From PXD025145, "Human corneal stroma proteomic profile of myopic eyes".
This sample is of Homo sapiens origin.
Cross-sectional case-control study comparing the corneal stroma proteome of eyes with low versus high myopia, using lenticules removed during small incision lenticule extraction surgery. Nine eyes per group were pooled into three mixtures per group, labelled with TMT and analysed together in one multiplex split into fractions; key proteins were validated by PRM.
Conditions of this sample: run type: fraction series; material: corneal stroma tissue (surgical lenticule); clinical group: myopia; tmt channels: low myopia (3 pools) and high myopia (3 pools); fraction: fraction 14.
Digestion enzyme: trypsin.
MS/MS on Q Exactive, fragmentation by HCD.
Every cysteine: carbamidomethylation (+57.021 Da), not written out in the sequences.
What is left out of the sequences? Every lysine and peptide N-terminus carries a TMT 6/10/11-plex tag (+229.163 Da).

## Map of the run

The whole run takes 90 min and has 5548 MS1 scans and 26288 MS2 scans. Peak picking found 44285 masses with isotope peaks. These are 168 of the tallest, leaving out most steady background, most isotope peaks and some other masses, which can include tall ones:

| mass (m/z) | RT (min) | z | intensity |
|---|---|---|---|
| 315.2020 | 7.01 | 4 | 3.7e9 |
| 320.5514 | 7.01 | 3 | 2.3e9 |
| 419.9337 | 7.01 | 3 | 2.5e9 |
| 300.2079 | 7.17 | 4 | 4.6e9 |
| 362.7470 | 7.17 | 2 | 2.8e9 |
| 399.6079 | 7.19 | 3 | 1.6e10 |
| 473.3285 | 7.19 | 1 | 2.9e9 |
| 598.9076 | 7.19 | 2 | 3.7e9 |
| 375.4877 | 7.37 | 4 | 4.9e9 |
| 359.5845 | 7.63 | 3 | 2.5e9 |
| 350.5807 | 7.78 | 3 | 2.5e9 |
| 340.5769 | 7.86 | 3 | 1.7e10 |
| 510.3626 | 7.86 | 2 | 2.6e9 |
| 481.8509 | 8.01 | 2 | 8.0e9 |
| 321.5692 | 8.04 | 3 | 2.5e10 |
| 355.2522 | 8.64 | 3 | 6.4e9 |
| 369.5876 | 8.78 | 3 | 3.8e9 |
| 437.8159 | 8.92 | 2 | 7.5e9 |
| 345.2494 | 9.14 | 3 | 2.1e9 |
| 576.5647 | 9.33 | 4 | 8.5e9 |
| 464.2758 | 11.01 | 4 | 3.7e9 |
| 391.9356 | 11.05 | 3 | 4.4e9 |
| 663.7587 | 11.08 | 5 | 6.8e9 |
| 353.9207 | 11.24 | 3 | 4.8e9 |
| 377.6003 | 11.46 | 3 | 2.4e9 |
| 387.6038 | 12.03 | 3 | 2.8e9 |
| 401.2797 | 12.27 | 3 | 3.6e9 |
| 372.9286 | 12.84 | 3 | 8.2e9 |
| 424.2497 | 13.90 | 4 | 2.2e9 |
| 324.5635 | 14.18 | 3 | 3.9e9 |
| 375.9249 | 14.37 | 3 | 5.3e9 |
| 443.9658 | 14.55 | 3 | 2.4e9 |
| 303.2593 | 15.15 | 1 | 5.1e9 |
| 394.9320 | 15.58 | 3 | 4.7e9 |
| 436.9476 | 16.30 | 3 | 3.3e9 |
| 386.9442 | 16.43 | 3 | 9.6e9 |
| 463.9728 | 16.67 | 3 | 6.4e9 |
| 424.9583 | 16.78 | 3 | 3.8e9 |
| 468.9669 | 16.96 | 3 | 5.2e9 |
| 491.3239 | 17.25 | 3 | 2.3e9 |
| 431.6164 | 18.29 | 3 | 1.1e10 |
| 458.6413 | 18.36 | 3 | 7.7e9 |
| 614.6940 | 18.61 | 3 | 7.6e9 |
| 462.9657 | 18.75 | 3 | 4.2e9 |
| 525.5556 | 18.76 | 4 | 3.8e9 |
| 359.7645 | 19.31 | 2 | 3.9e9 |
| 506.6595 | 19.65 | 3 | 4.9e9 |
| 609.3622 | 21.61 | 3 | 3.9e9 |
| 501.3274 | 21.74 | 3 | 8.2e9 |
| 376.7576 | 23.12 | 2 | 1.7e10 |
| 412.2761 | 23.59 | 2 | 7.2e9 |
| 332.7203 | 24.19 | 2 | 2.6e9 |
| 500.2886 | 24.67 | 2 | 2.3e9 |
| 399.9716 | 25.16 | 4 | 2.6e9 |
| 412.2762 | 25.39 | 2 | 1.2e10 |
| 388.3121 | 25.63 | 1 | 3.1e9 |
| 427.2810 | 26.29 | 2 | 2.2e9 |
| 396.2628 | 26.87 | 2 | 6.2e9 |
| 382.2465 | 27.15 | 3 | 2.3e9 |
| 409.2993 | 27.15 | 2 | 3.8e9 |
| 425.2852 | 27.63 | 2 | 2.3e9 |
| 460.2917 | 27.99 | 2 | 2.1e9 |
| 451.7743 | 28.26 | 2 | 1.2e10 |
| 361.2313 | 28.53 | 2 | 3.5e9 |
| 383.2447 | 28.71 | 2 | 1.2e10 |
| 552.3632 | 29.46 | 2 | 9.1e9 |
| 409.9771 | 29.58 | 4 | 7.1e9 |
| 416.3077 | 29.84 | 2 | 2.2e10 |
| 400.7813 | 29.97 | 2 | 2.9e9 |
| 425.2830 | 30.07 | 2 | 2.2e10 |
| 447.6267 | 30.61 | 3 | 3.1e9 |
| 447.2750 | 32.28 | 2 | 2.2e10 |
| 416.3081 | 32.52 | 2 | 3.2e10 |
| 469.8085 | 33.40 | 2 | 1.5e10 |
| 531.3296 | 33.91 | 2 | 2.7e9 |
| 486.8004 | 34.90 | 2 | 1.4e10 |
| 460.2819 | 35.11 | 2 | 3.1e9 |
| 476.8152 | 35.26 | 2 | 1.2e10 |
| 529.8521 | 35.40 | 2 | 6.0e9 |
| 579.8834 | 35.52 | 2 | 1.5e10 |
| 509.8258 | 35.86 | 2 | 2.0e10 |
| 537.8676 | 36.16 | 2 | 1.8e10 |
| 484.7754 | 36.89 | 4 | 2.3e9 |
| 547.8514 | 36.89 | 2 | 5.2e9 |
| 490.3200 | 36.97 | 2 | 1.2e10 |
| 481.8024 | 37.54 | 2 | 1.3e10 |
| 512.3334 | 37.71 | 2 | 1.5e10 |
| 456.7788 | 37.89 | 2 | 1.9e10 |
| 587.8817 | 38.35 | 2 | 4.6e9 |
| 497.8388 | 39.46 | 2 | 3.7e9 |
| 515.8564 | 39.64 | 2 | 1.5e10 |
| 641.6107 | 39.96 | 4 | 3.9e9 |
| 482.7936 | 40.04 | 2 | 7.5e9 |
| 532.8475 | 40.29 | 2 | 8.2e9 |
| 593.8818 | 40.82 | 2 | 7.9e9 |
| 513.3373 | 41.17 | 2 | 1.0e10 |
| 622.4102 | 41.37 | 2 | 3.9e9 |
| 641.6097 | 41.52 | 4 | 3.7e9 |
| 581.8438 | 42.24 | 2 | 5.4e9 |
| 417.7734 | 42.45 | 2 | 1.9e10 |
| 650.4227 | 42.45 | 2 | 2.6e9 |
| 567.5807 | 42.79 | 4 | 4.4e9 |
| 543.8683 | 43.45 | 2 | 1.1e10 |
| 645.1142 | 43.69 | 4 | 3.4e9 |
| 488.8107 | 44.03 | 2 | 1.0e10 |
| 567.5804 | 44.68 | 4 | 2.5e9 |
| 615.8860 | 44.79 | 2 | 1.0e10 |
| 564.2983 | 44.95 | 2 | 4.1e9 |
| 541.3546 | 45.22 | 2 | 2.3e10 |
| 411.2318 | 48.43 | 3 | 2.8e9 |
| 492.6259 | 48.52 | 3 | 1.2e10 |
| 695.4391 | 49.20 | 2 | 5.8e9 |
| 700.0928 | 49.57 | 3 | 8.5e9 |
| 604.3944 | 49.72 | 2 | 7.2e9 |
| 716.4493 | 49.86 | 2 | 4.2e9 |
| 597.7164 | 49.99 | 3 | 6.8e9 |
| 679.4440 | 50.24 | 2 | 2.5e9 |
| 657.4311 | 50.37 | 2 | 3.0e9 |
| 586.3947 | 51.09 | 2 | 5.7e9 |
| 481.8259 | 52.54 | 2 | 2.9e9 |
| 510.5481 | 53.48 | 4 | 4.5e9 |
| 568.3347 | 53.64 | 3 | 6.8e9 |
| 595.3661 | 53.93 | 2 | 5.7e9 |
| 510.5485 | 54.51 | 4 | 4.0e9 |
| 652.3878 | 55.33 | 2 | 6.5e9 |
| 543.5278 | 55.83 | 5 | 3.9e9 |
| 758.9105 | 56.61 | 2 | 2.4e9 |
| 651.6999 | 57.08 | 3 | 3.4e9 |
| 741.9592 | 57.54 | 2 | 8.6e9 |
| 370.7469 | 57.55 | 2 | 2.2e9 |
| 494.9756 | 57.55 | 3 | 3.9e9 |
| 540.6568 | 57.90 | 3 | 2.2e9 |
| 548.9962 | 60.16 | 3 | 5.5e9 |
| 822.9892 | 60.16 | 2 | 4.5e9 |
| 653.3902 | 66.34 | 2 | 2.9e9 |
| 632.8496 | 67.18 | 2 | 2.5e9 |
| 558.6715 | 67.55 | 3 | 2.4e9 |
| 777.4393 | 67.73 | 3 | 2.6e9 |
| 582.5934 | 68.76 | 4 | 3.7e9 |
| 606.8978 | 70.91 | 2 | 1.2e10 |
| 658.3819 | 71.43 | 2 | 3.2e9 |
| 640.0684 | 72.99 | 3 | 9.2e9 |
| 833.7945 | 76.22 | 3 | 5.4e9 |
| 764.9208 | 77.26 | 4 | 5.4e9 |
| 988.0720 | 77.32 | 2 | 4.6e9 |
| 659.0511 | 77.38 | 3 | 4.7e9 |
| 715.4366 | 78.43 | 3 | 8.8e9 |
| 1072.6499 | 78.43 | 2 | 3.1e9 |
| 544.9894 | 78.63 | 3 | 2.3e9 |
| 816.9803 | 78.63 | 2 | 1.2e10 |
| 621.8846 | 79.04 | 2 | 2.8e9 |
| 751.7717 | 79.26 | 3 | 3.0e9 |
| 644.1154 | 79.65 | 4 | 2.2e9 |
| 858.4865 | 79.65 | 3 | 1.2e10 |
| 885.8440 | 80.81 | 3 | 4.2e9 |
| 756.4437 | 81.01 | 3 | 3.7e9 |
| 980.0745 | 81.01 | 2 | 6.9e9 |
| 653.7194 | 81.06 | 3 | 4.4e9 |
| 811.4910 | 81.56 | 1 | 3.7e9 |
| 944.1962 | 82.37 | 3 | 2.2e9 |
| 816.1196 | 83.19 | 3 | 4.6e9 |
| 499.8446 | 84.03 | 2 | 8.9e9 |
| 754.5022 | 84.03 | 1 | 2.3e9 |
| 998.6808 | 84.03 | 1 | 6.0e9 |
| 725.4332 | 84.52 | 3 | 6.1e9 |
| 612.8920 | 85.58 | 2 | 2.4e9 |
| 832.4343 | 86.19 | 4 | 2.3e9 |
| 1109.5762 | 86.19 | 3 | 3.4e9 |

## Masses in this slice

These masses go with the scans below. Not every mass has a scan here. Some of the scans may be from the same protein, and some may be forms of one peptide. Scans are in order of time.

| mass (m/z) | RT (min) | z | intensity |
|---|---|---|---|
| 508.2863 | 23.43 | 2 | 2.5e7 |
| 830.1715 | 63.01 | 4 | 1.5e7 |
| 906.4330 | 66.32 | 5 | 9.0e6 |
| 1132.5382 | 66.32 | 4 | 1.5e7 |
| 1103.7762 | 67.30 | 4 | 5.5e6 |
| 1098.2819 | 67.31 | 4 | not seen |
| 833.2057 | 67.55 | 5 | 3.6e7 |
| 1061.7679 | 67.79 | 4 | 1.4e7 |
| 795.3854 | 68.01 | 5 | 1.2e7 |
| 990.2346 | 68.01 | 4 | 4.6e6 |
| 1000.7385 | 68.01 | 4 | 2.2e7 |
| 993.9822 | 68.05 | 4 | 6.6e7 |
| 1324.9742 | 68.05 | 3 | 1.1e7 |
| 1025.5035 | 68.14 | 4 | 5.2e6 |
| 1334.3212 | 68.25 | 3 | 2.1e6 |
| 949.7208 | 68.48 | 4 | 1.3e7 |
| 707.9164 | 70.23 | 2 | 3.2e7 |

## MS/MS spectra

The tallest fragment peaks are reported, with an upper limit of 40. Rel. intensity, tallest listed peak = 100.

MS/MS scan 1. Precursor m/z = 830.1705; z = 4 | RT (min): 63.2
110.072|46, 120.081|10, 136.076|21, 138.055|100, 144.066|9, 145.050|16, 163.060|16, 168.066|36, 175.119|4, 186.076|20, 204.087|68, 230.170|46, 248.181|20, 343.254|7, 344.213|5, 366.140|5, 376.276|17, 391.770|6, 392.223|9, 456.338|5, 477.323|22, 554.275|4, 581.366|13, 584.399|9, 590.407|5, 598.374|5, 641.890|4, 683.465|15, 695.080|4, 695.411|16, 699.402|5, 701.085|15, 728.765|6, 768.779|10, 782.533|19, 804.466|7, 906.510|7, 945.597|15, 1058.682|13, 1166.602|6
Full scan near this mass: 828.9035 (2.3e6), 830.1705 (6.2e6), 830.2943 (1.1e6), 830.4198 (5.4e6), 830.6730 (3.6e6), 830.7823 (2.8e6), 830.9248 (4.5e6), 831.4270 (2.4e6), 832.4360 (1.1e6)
Peak annotations: no assignments
Putative peptide: unassigned

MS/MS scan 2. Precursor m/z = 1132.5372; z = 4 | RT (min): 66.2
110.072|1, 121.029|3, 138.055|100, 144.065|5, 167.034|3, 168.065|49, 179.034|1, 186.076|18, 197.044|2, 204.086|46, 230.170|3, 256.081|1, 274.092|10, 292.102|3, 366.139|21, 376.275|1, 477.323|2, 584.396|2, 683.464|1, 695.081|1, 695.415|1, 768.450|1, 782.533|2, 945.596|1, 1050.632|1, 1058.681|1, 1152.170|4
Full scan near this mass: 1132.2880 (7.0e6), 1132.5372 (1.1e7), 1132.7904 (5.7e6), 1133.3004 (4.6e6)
Peak annotations:
- 138.055: ox HexNAc fragment
- 168.065: ox HexNAc-2H2O
- 204.086: ox HexNAc
- 366.139: ox HexHexNAc
- 186.076: ox HexNAc-H2O
- 144.065: ox HexNAc fragment
- 1152.170: Y1^2+
- 230.170: whole tag
- 584.396: b3
- 782.533: b5
- 477.323: y2
- 1050.632: Y0^2+
- 683.464: b4
- 768.450: Y1^3+
- 945.596: b6
- 1058.681: b7
- 110.072: Imm-H
- 376.275: y1
Putative peptide: LLQVVYLHSNNITK, glycosylated (about 2426 Da of glycan, composition uncertain), taking the precursor as the M+1 isotope peak
ID confidence: 90%
Source protein: Biglycan (BGN, P21810)

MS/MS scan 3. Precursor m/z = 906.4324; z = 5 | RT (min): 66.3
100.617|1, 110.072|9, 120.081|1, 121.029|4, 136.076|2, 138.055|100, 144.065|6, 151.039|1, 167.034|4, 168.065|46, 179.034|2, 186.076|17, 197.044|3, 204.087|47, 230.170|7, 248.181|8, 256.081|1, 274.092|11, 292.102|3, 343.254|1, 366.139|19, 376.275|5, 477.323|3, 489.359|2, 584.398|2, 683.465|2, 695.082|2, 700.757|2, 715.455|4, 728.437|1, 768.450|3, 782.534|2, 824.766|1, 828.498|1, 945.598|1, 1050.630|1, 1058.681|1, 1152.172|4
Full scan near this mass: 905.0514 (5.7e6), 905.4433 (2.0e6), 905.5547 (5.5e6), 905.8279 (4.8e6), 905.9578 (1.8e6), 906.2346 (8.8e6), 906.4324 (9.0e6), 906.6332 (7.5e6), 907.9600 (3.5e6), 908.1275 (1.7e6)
Peak annotations:
- 138.055: ox HexNAc fragment
- 204.087: ox HexNAc
- 168.065: ox HexNAc-2H2O
- 366.139: ox HexHexNAc
- 186.076: ox HexNAc-H2O
- 110.072: Imm-H
- 230.170: whole tag
- 144.065: ox HexNAc fragment
- 376.275: y1
- 1152.172: Y1^2+
- 768.450: Y1^3+
- 477.323: y2
- 700.757: Y0^3+
- 584.398: b3
- 782.534: b5
- 683.465: b4
- 136.076: Imm-Y
- 1058.681: b7
- 945.598: b6
- 1050.630: Y0^2+
- 343.254: b1
Putative peptide: LLQVVYLHSNNITK, glycosylated (about 2426 Da of glycan, composition uncertain), taking the precursor as the M+2 isotope peak
ID confidence: 90%
Source protein: Biglycan (BGN, P21810)

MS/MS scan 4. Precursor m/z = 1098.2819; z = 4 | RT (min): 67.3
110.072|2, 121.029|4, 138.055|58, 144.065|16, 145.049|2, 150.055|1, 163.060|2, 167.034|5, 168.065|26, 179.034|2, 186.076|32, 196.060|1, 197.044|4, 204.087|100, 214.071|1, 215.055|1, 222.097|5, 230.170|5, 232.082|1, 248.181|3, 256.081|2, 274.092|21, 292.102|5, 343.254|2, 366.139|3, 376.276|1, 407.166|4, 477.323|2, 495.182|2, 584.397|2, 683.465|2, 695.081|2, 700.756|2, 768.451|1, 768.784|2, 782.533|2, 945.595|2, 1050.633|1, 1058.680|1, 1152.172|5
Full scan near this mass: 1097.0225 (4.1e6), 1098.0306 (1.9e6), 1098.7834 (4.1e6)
Peak annotations:
- 204.087: ox HexNAc
- 138.055: ox HexNAc fragment
- 186.076: ox HexNAc-H2O
- 168.065: ox HexNAc-2H2O
- 274.092: ox NeuAc-H2O
- 144.065: ox HexNAc fragment
- 1152.172: Y1^2+
- 292.102: ox NeuAc
- 230.170: whole tag
- 366.139: ox HexHexNAc
- 584.397: b3
- 683.465: b4
- 343.254: b1
- 782.533: b5
- 768.784: Y1^3+ isotope
- 477.323: y2
- 945.595: b6
- 110.072: Imm-H
- 700.756: Y0^3+
- 376.276: y1
- 1050.633: Y0^2+
- 1058.680: b7
- 768.451: Y1^3+
Putative peptide: LLQVVYLHSNNITK, glycosylated (about 2288 Da of glycan, composition uncertain), taking the precursor as the M+2 isotope peak
ID confidence: 90%
Source protein: Biglycan (BGN, P21810)

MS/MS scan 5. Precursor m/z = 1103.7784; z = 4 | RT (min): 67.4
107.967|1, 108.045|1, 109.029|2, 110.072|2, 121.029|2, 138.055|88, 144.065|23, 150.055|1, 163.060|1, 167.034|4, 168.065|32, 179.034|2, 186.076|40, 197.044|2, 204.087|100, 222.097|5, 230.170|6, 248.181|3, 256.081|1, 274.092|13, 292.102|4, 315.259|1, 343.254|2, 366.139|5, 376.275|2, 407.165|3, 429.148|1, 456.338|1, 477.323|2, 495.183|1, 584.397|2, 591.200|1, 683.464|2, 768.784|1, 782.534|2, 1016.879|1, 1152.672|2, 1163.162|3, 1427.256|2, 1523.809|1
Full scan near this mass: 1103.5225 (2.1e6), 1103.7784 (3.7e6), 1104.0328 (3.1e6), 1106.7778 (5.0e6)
Peak annotations: no assignments
Putative peptide: no confident match

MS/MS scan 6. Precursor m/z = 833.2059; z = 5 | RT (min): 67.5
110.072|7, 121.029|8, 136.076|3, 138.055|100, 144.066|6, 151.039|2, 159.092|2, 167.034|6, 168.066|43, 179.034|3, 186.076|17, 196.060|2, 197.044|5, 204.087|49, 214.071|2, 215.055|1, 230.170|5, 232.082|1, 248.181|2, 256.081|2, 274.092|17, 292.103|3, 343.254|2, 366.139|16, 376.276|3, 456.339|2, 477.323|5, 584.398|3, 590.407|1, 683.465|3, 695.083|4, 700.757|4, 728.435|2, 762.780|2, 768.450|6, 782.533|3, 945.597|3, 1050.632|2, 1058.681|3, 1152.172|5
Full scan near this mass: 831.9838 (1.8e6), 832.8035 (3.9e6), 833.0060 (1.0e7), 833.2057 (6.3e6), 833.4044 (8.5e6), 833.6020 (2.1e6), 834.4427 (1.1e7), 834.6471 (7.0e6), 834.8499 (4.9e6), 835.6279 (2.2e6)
Peak annotations:
- 138.055: ox HexNAc fragment
- 204.087: ox HexNAc
- 168.066: ox HexNAc-2H2O
- 186.076: ox HexNAc-H2O
- 366.139: ox HexHexNAc
- 110.072: Imm-H
- 144.066: ox HexNAc fragment
- 768.450: Y1^3+
- 230.170: whole tag
- 1152.172: Y1^2+
- 477.323: y2
- 700.757: Y0^3+
- 782.533: b5
- 584.398: b3
- 945.597: b6
- 1058.681: b7
- 683.465: b4
- 376.276: y1
- 136.076: Imm-Y
- 343.254: b1
- 1050.632: Y0^2+
- 456.339: b2
- 590.407: y3
Putative peptide: LLQVVYLHSNNITK with an N-glycan of about 2061 Da, composition not settled, taking the precursor as the M+1 isotope peak
ID confidence: 90%
Source protein: Biglycan (BGN, P21810)

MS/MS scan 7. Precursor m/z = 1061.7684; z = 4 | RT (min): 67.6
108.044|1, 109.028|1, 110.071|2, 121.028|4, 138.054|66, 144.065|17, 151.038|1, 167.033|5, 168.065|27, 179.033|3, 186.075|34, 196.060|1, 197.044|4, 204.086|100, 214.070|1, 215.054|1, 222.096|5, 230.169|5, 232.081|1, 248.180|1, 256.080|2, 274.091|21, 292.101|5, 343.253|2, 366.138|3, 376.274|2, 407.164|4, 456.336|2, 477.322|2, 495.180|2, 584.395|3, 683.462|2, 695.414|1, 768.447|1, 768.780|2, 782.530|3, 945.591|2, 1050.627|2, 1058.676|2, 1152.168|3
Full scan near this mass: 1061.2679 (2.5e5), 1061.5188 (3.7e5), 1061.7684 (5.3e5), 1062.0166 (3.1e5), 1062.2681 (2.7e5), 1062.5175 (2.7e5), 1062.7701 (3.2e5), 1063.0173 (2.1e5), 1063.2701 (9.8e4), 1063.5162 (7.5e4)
Peak annotations:
- 204.086: ox HexNAc
- 138.054: ox HexNAc fragment
- 186.075: ox HexNAc-H2O
- 168.065: ox HexNAc-2H2O
- 144.065: ox HexNAc fragment
- 230.169: whole tag
- 1152.168: Y1^2+
- 366.138: ox HexHexNAc
- 782.530: b5
- 584.395: b3
- 110.071: Imm-H
- 343.253: b1
- 477.322: y2
- 683.462: b4
- 768.780: Y1^3+ isotope
- 945.591: b6
- 1058.676: b7
- 376.274: y1
- 456.336: b2
- 1050.627: Y0^2+
- 768.447: Y1^3+
Putative peptide: LLQVVYLHSNNITK plus an N-glycan near 2143 Da; its composition is open, taking the precursor as the M+1 isotope peak
ID confidence: 90%
Source protein: Biglycan (BGN, P21810)

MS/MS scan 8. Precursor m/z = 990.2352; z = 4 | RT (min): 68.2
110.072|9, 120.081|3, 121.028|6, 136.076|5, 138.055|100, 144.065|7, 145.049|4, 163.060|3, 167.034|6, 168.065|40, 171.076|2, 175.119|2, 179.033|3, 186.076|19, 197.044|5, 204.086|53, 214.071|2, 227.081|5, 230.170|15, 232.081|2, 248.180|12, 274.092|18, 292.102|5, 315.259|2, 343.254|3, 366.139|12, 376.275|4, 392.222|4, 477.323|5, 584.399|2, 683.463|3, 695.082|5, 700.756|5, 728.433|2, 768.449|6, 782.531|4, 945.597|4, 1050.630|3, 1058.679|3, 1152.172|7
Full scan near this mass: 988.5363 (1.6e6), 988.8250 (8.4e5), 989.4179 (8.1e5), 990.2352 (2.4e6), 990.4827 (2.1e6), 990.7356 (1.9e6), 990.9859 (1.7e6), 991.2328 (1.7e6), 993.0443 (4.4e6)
Peak annotations:
- 138.055: ox HexNAc fragment
- 204.086: ox HexNAc
- 168.065: ox HexNAc-2H2O
- 186.076: ox HexNAc-H2O
- 230.170: whole tag
- 366.139: ox HexHexNAc
- 110.072: Imm-H
- 1152.172: Y1^2+
- 144.065: ox HexNAc fragment
- 768.449: Y1^3+
- 477.323: y2
- 136.076: Imm-Y
- 700.756: Y0^3+
- 376.275: y1
- 782.531: b5
- 945.597: b6
- 343.254: b1
- 1050.630: Y0^2+
- 683.463: b4
- 1058.679: b7
- 315.259: a1
- 584.399: b3
Putative peptide: LLQVVYLHSNNITK, glycosylated (about 1858 Da of glycan, composition uncertain)
ID confidence: 90%
Source protein: Biglycan (BGN, P21810)

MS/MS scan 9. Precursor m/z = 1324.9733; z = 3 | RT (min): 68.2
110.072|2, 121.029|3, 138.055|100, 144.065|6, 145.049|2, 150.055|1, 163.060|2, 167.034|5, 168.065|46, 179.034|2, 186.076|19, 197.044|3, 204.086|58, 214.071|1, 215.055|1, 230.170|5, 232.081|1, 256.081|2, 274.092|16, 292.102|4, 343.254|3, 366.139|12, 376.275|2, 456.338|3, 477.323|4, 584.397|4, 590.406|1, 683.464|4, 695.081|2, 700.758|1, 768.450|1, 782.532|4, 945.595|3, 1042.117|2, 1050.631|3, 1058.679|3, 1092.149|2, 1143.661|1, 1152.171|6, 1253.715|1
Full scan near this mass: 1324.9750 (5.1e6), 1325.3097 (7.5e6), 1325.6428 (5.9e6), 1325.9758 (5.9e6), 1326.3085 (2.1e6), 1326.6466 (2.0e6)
Peak annotations:
- 138.055: ox HexNAc fragment
- 204.086: ox HexNAc
- 168.065: ox HexNAc-2H2O
- 186.076: ox HexNAc-H2O
- 274.092: ox NeuAc-H2O
- 366.139: ox HexHexNAc
- 1152.171: Y1^2+
- 144.065: ox HexNAc fragment
- 230.170: whole tag
- 584.397: b3
- 292.102: ox NeuAc
- 683.464: b4
- 782.532: b5
- 477.323: y2
- 945.595: b6
- 456.338: b2
- 343.254: b1
- 1058.679: b7
- 1050.631: Y0^2+
- 376.275: y1
- 110.072: Imm-H
- 768.450: Y1^3+
- 700.758: Y0^3+
- 1253.715: Y2^2+
- 590.406: y3
Putative peptide: LLQVVYLHSNN(+1872.65)ITK
ID confidence: 90%
Source protein: Biglycan (BGN, P21810)

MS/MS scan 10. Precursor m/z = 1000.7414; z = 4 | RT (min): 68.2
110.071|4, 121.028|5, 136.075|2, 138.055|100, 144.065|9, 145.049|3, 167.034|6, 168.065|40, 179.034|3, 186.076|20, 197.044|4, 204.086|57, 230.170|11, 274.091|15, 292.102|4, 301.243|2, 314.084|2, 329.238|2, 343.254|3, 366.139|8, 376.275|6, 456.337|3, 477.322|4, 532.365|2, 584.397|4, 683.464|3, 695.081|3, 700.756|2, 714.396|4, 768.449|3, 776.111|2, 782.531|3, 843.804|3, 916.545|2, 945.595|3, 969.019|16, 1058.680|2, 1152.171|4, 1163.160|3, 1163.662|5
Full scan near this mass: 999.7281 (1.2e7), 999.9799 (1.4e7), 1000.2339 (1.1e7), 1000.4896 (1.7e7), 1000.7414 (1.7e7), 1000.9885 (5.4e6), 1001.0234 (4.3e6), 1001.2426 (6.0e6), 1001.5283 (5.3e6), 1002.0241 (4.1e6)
Peak annotations:
- 138.055: ox HexNAc fragment
- 204.086: ox HexNAc
- 168.065: ox HexNAc-2H2O
- 186.076: ox HexNAc-H2O
- 230.170: whole tag
- 144.065: ox HexNAc fragment
- 366.139: ox HexHexNAc
- 376.275: y1
- 110.071: Imm-H
- 477.322: y2
- 584.397: b3
- 1152.171: Y1^2+
- 683.464: b4
- 782.531: b5
- 343.254: b1
- 945.595: b6
- 768.449: Y1^3+
- 456.337: b2
- 700.756: Y0^3+
- 136.075: Imm-Y
- 1058.680: b7
Putative peptide: LLQVVYLHSNNITK plus an N-glycan near 1899 Da; its composition is open, taking the precursor as the M+1 isotope peak
ID confidence: 90%
Source protein: Biglycan (BGN, P21810)

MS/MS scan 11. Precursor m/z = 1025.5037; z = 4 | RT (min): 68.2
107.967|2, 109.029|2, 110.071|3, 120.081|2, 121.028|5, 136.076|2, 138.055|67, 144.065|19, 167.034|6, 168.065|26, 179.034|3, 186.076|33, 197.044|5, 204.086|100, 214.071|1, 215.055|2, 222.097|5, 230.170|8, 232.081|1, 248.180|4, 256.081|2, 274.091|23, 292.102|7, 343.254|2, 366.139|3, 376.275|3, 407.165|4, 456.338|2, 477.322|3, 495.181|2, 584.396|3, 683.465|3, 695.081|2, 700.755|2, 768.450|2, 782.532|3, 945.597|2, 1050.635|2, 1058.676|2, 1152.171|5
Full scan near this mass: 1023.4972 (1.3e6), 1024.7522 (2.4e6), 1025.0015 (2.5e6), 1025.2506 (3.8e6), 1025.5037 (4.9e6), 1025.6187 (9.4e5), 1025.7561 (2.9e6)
Peak annotations:
- 204.086: ox HexNAc
- 138.055: ox HexNAc fragment
- 186.076: ox HexNAc-H2O
- 168.065: ox HexNAc-2H2O
- 144.065: ox HexNAc fragment
- 230.170: whole tag
- 1152.171: Y1^2+
- 584.396: b3
- 782.532: b5
- 366.139: ox HexHexNAc
- 110.071: Imm-H
- 477.322: y2
- 683.465: b4
- 376.275: y1
- 343.254: b1
- 945.597: b6
- 768.450: Y1^3+
- 136.076: Imm-Y
- 1058.676: b7
- 456.338: b2
- 1050.635: Y0^2+
- 700.755: Y0^3+
Putative peptide: LLQVVYLHSNNITK with an N-glycan of about 1997 Da, composition not settled, taking the precursor as the M+2 isotope peak
ID confidence: 90%
Source protein: Biglycan (BGN, P21810)

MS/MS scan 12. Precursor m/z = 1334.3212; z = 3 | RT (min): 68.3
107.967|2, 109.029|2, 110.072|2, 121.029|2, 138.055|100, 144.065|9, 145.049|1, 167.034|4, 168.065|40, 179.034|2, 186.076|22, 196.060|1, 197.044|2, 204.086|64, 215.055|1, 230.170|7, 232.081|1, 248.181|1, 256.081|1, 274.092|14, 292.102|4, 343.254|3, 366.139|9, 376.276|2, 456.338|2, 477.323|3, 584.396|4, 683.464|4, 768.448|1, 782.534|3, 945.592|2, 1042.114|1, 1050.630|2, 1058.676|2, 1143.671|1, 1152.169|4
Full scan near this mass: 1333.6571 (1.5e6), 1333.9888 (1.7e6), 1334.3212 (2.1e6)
Peak annotations:
- 138.055: ox HexNAc fragment
- 204.086: ox HexNAc
- 168.065: ox HexNAc-2H2O
- 186.076: ox HexNAc-H2O
- 144.065: ox HexNAc fragment
- 366.139: ox HexHexNAc
- 230.170: whole tag
- 584.396: b3
- 1152.169: Y1^2+
- 683.464: b4
- 343.254: b1
- 477.323: y2
- 782.534: b5
- 456.338: b2
- 1058.676: b7
- 945.592: b6
- 376.276: y1
- 1050.630: Y0^2+
- 110.072: Imm-H
- 768.448: Y1^3+
Putative peptide: LLQVVYLHSNNITK, glycosylated (about 1899 Da of glycan, composition uncertain), taking the precursor as the M+2 isotope peak
ID confidence: 90%
Source protein: Biglycan (BGN, P21810)

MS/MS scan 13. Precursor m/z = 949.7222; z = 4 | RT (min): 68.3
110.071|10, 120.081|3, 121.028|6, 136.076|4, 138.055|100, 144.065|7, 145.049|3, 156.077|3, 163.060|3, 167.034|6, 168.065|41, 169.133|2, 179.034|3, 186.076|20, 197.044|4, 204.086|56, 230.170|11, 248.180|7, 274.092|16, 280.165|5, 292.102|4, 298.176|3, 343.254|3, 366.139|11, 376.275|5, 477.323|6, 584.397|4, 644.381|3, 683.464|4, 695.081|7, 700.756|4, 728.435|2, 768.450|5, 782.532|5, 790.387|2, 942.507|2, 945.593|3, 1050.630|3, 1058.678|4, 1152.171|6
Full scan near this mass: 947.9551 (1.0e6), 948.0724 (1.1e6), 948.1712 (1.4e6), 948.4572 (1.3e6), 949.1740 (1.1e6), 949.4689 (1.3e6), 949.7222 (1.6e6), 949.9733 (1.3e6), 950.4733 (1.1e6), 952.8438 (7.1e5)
Peak annotations:
- 138.055: ox HexNAc fragment
- 204.086: ox HexNAc
- 168.065: ox HexNAc-2H2O
- 186.076: ox HexNAc-H2O
- 366.139: ox HexHexNAc
- 230.170: whole tag
- 110.071: Imm-H
- 144.065: ox HexNAc fragment
- 477.323: y2
- 1152.171: Y1^2+
- 782.532: b5
- 376.275: y1
- 768.450: Y1^3+
- 683.464: b4
- 136.076: Imm-Y
- 700.756: Y0^3+
- 1058.678: b7
- 584.397: b3
- 343.254: b1
- 945.593: b6
- 1050.630: Y0^2+
Putative peptide: LLQVVYLHSNNITK with an N-glycan of about 1696 Da, composition not settled
ID confidence: 90%
Source protein: Biglycan (BGN, P21810)

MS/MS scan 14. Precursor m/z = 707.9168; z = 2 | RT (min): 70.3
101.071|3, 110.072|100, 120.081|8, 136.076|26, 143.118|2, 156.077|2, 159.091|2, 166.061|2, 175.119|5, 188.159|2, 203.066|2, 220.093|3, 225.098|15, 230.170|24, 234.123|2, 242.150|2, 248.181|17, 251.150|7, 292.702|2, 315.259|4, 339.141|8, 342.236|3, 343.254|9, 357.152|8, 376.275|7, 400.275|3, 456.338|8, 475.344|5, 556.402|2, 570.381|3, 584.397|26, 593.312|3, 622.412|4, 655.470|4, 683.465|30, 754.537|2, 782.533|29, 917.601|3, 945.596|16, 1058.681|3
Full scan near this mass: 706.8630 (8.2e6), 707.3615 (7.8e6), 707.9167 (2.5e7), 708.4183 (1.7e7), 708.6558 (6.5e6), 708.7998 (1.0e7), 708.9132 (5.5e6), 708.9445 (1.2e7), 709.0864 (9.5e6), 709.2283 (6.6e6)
Peak annotations:
- 110.072: Imm-H
- 683.465: b4
- 782.533: b5
- 136.076: Imm-Y
- 584.397: b3
- 230.170: whole tag
- 945.596: b6
- 225.098: int. HS
- 343.254: b1
- 339.141: y3-H2O
- 456.338: b2
- 357.152: y3
- 251.150: int. LH
- 315.259: a1
- 655.470: a4
- 220.093: y2
- 917.601: a6
- 101.071: Imm-Q
- 1058.681: b7
- 242.150: int. LQ
- 754.537: a5
- 203.066: y2-NH3
- 556.402: a3
Putative peptide: LLQVVYLHSN
ID confidence: 99%
Source protein: Biglycan (BGN, P21810)

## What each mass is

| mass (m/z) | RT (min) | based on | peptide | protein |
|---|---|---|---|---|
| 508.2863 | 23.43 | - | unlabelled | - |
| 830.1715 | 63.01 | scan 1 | unlabelled | - |
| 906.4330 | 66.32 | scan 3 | LLQVVYLHSNNITK, glycosylated (about 2426 Da of glycan, composition uncertain), taking the precursor as the M+2 isotope peak | BGN |
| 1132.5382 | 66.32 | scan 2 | LLQVVYLHSNNITK plus an N-glycan near 2426 Da; its composition is open, taking the precursor as the M+1 isotope peak | BGN |
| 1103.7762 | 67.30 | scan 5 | unlabelled | - |
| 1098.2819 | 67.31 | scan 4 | LLQVVYLHSNNITK carrying about 2288 Da of N-glycan of unsettled composition, taking the precursor as the M+2 isotope peak | BGN |
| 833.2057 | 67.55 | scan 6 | LLQVVYLHSNNITK carrying about 2061 Da of N-glycan of unsettled composition, taking the precursor as the M+1 isotope peak | BGN |
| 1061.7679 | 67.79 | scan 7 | LLQVVYLHSNNITK, glycosylated (about 2143 Da of glycan, composition uncertain), taking the precursor as the M+1 isotope peak | BGN |
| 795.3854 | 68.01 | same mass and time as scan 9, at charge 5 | LLQVVYLHSNN(+1872.65)ITK | BGN |
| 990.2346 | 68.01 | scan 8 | LLQVVYLHSNNITK plus an N-glycan near 1858 Da; its composition is open | BGN |
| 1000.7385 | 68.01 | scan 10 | LLQVVYLHSNNITK with an N-glycan of about 1899 Da, composition not settled, taking the precursor as the M+1 isotope peak | BGN |
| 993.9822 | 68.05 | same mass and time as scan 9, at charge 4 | LLQVVYLHSNN(+1872.65)ITK | BGN |
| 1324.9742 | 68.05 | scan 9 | LLQVVYLHSNN(+1872.65)ITK | BGN |
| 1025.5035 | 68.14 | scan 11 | LLQVVYLHSNNITK carrying about 1997 Da of N-glycan of unsettled composition, taking the precursor as the M+2 isotope peak | BGN |
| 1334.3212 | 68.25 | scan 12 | LLQVVYLHSNNITK with an N-glycan of about 1899 Da, composition not settled, taking the precursor as the M+2 isotope peak | BGN |
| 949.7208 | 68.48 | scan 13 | LLQVVYLHSNNITK, glycosylated (about 1696 Da of glycan, composition uncertain) | BGN |
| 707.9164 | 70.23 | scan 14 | LLQVVYLHSN | BGN |

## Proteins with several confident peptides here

- Scans 2, 3, 4, 6, 7, 8, 9, 10, 11, 12, 13 and 14: 2 peptides of Biglycan (BGN, P21810). These scans cover residues 301-314 of its 368 residues.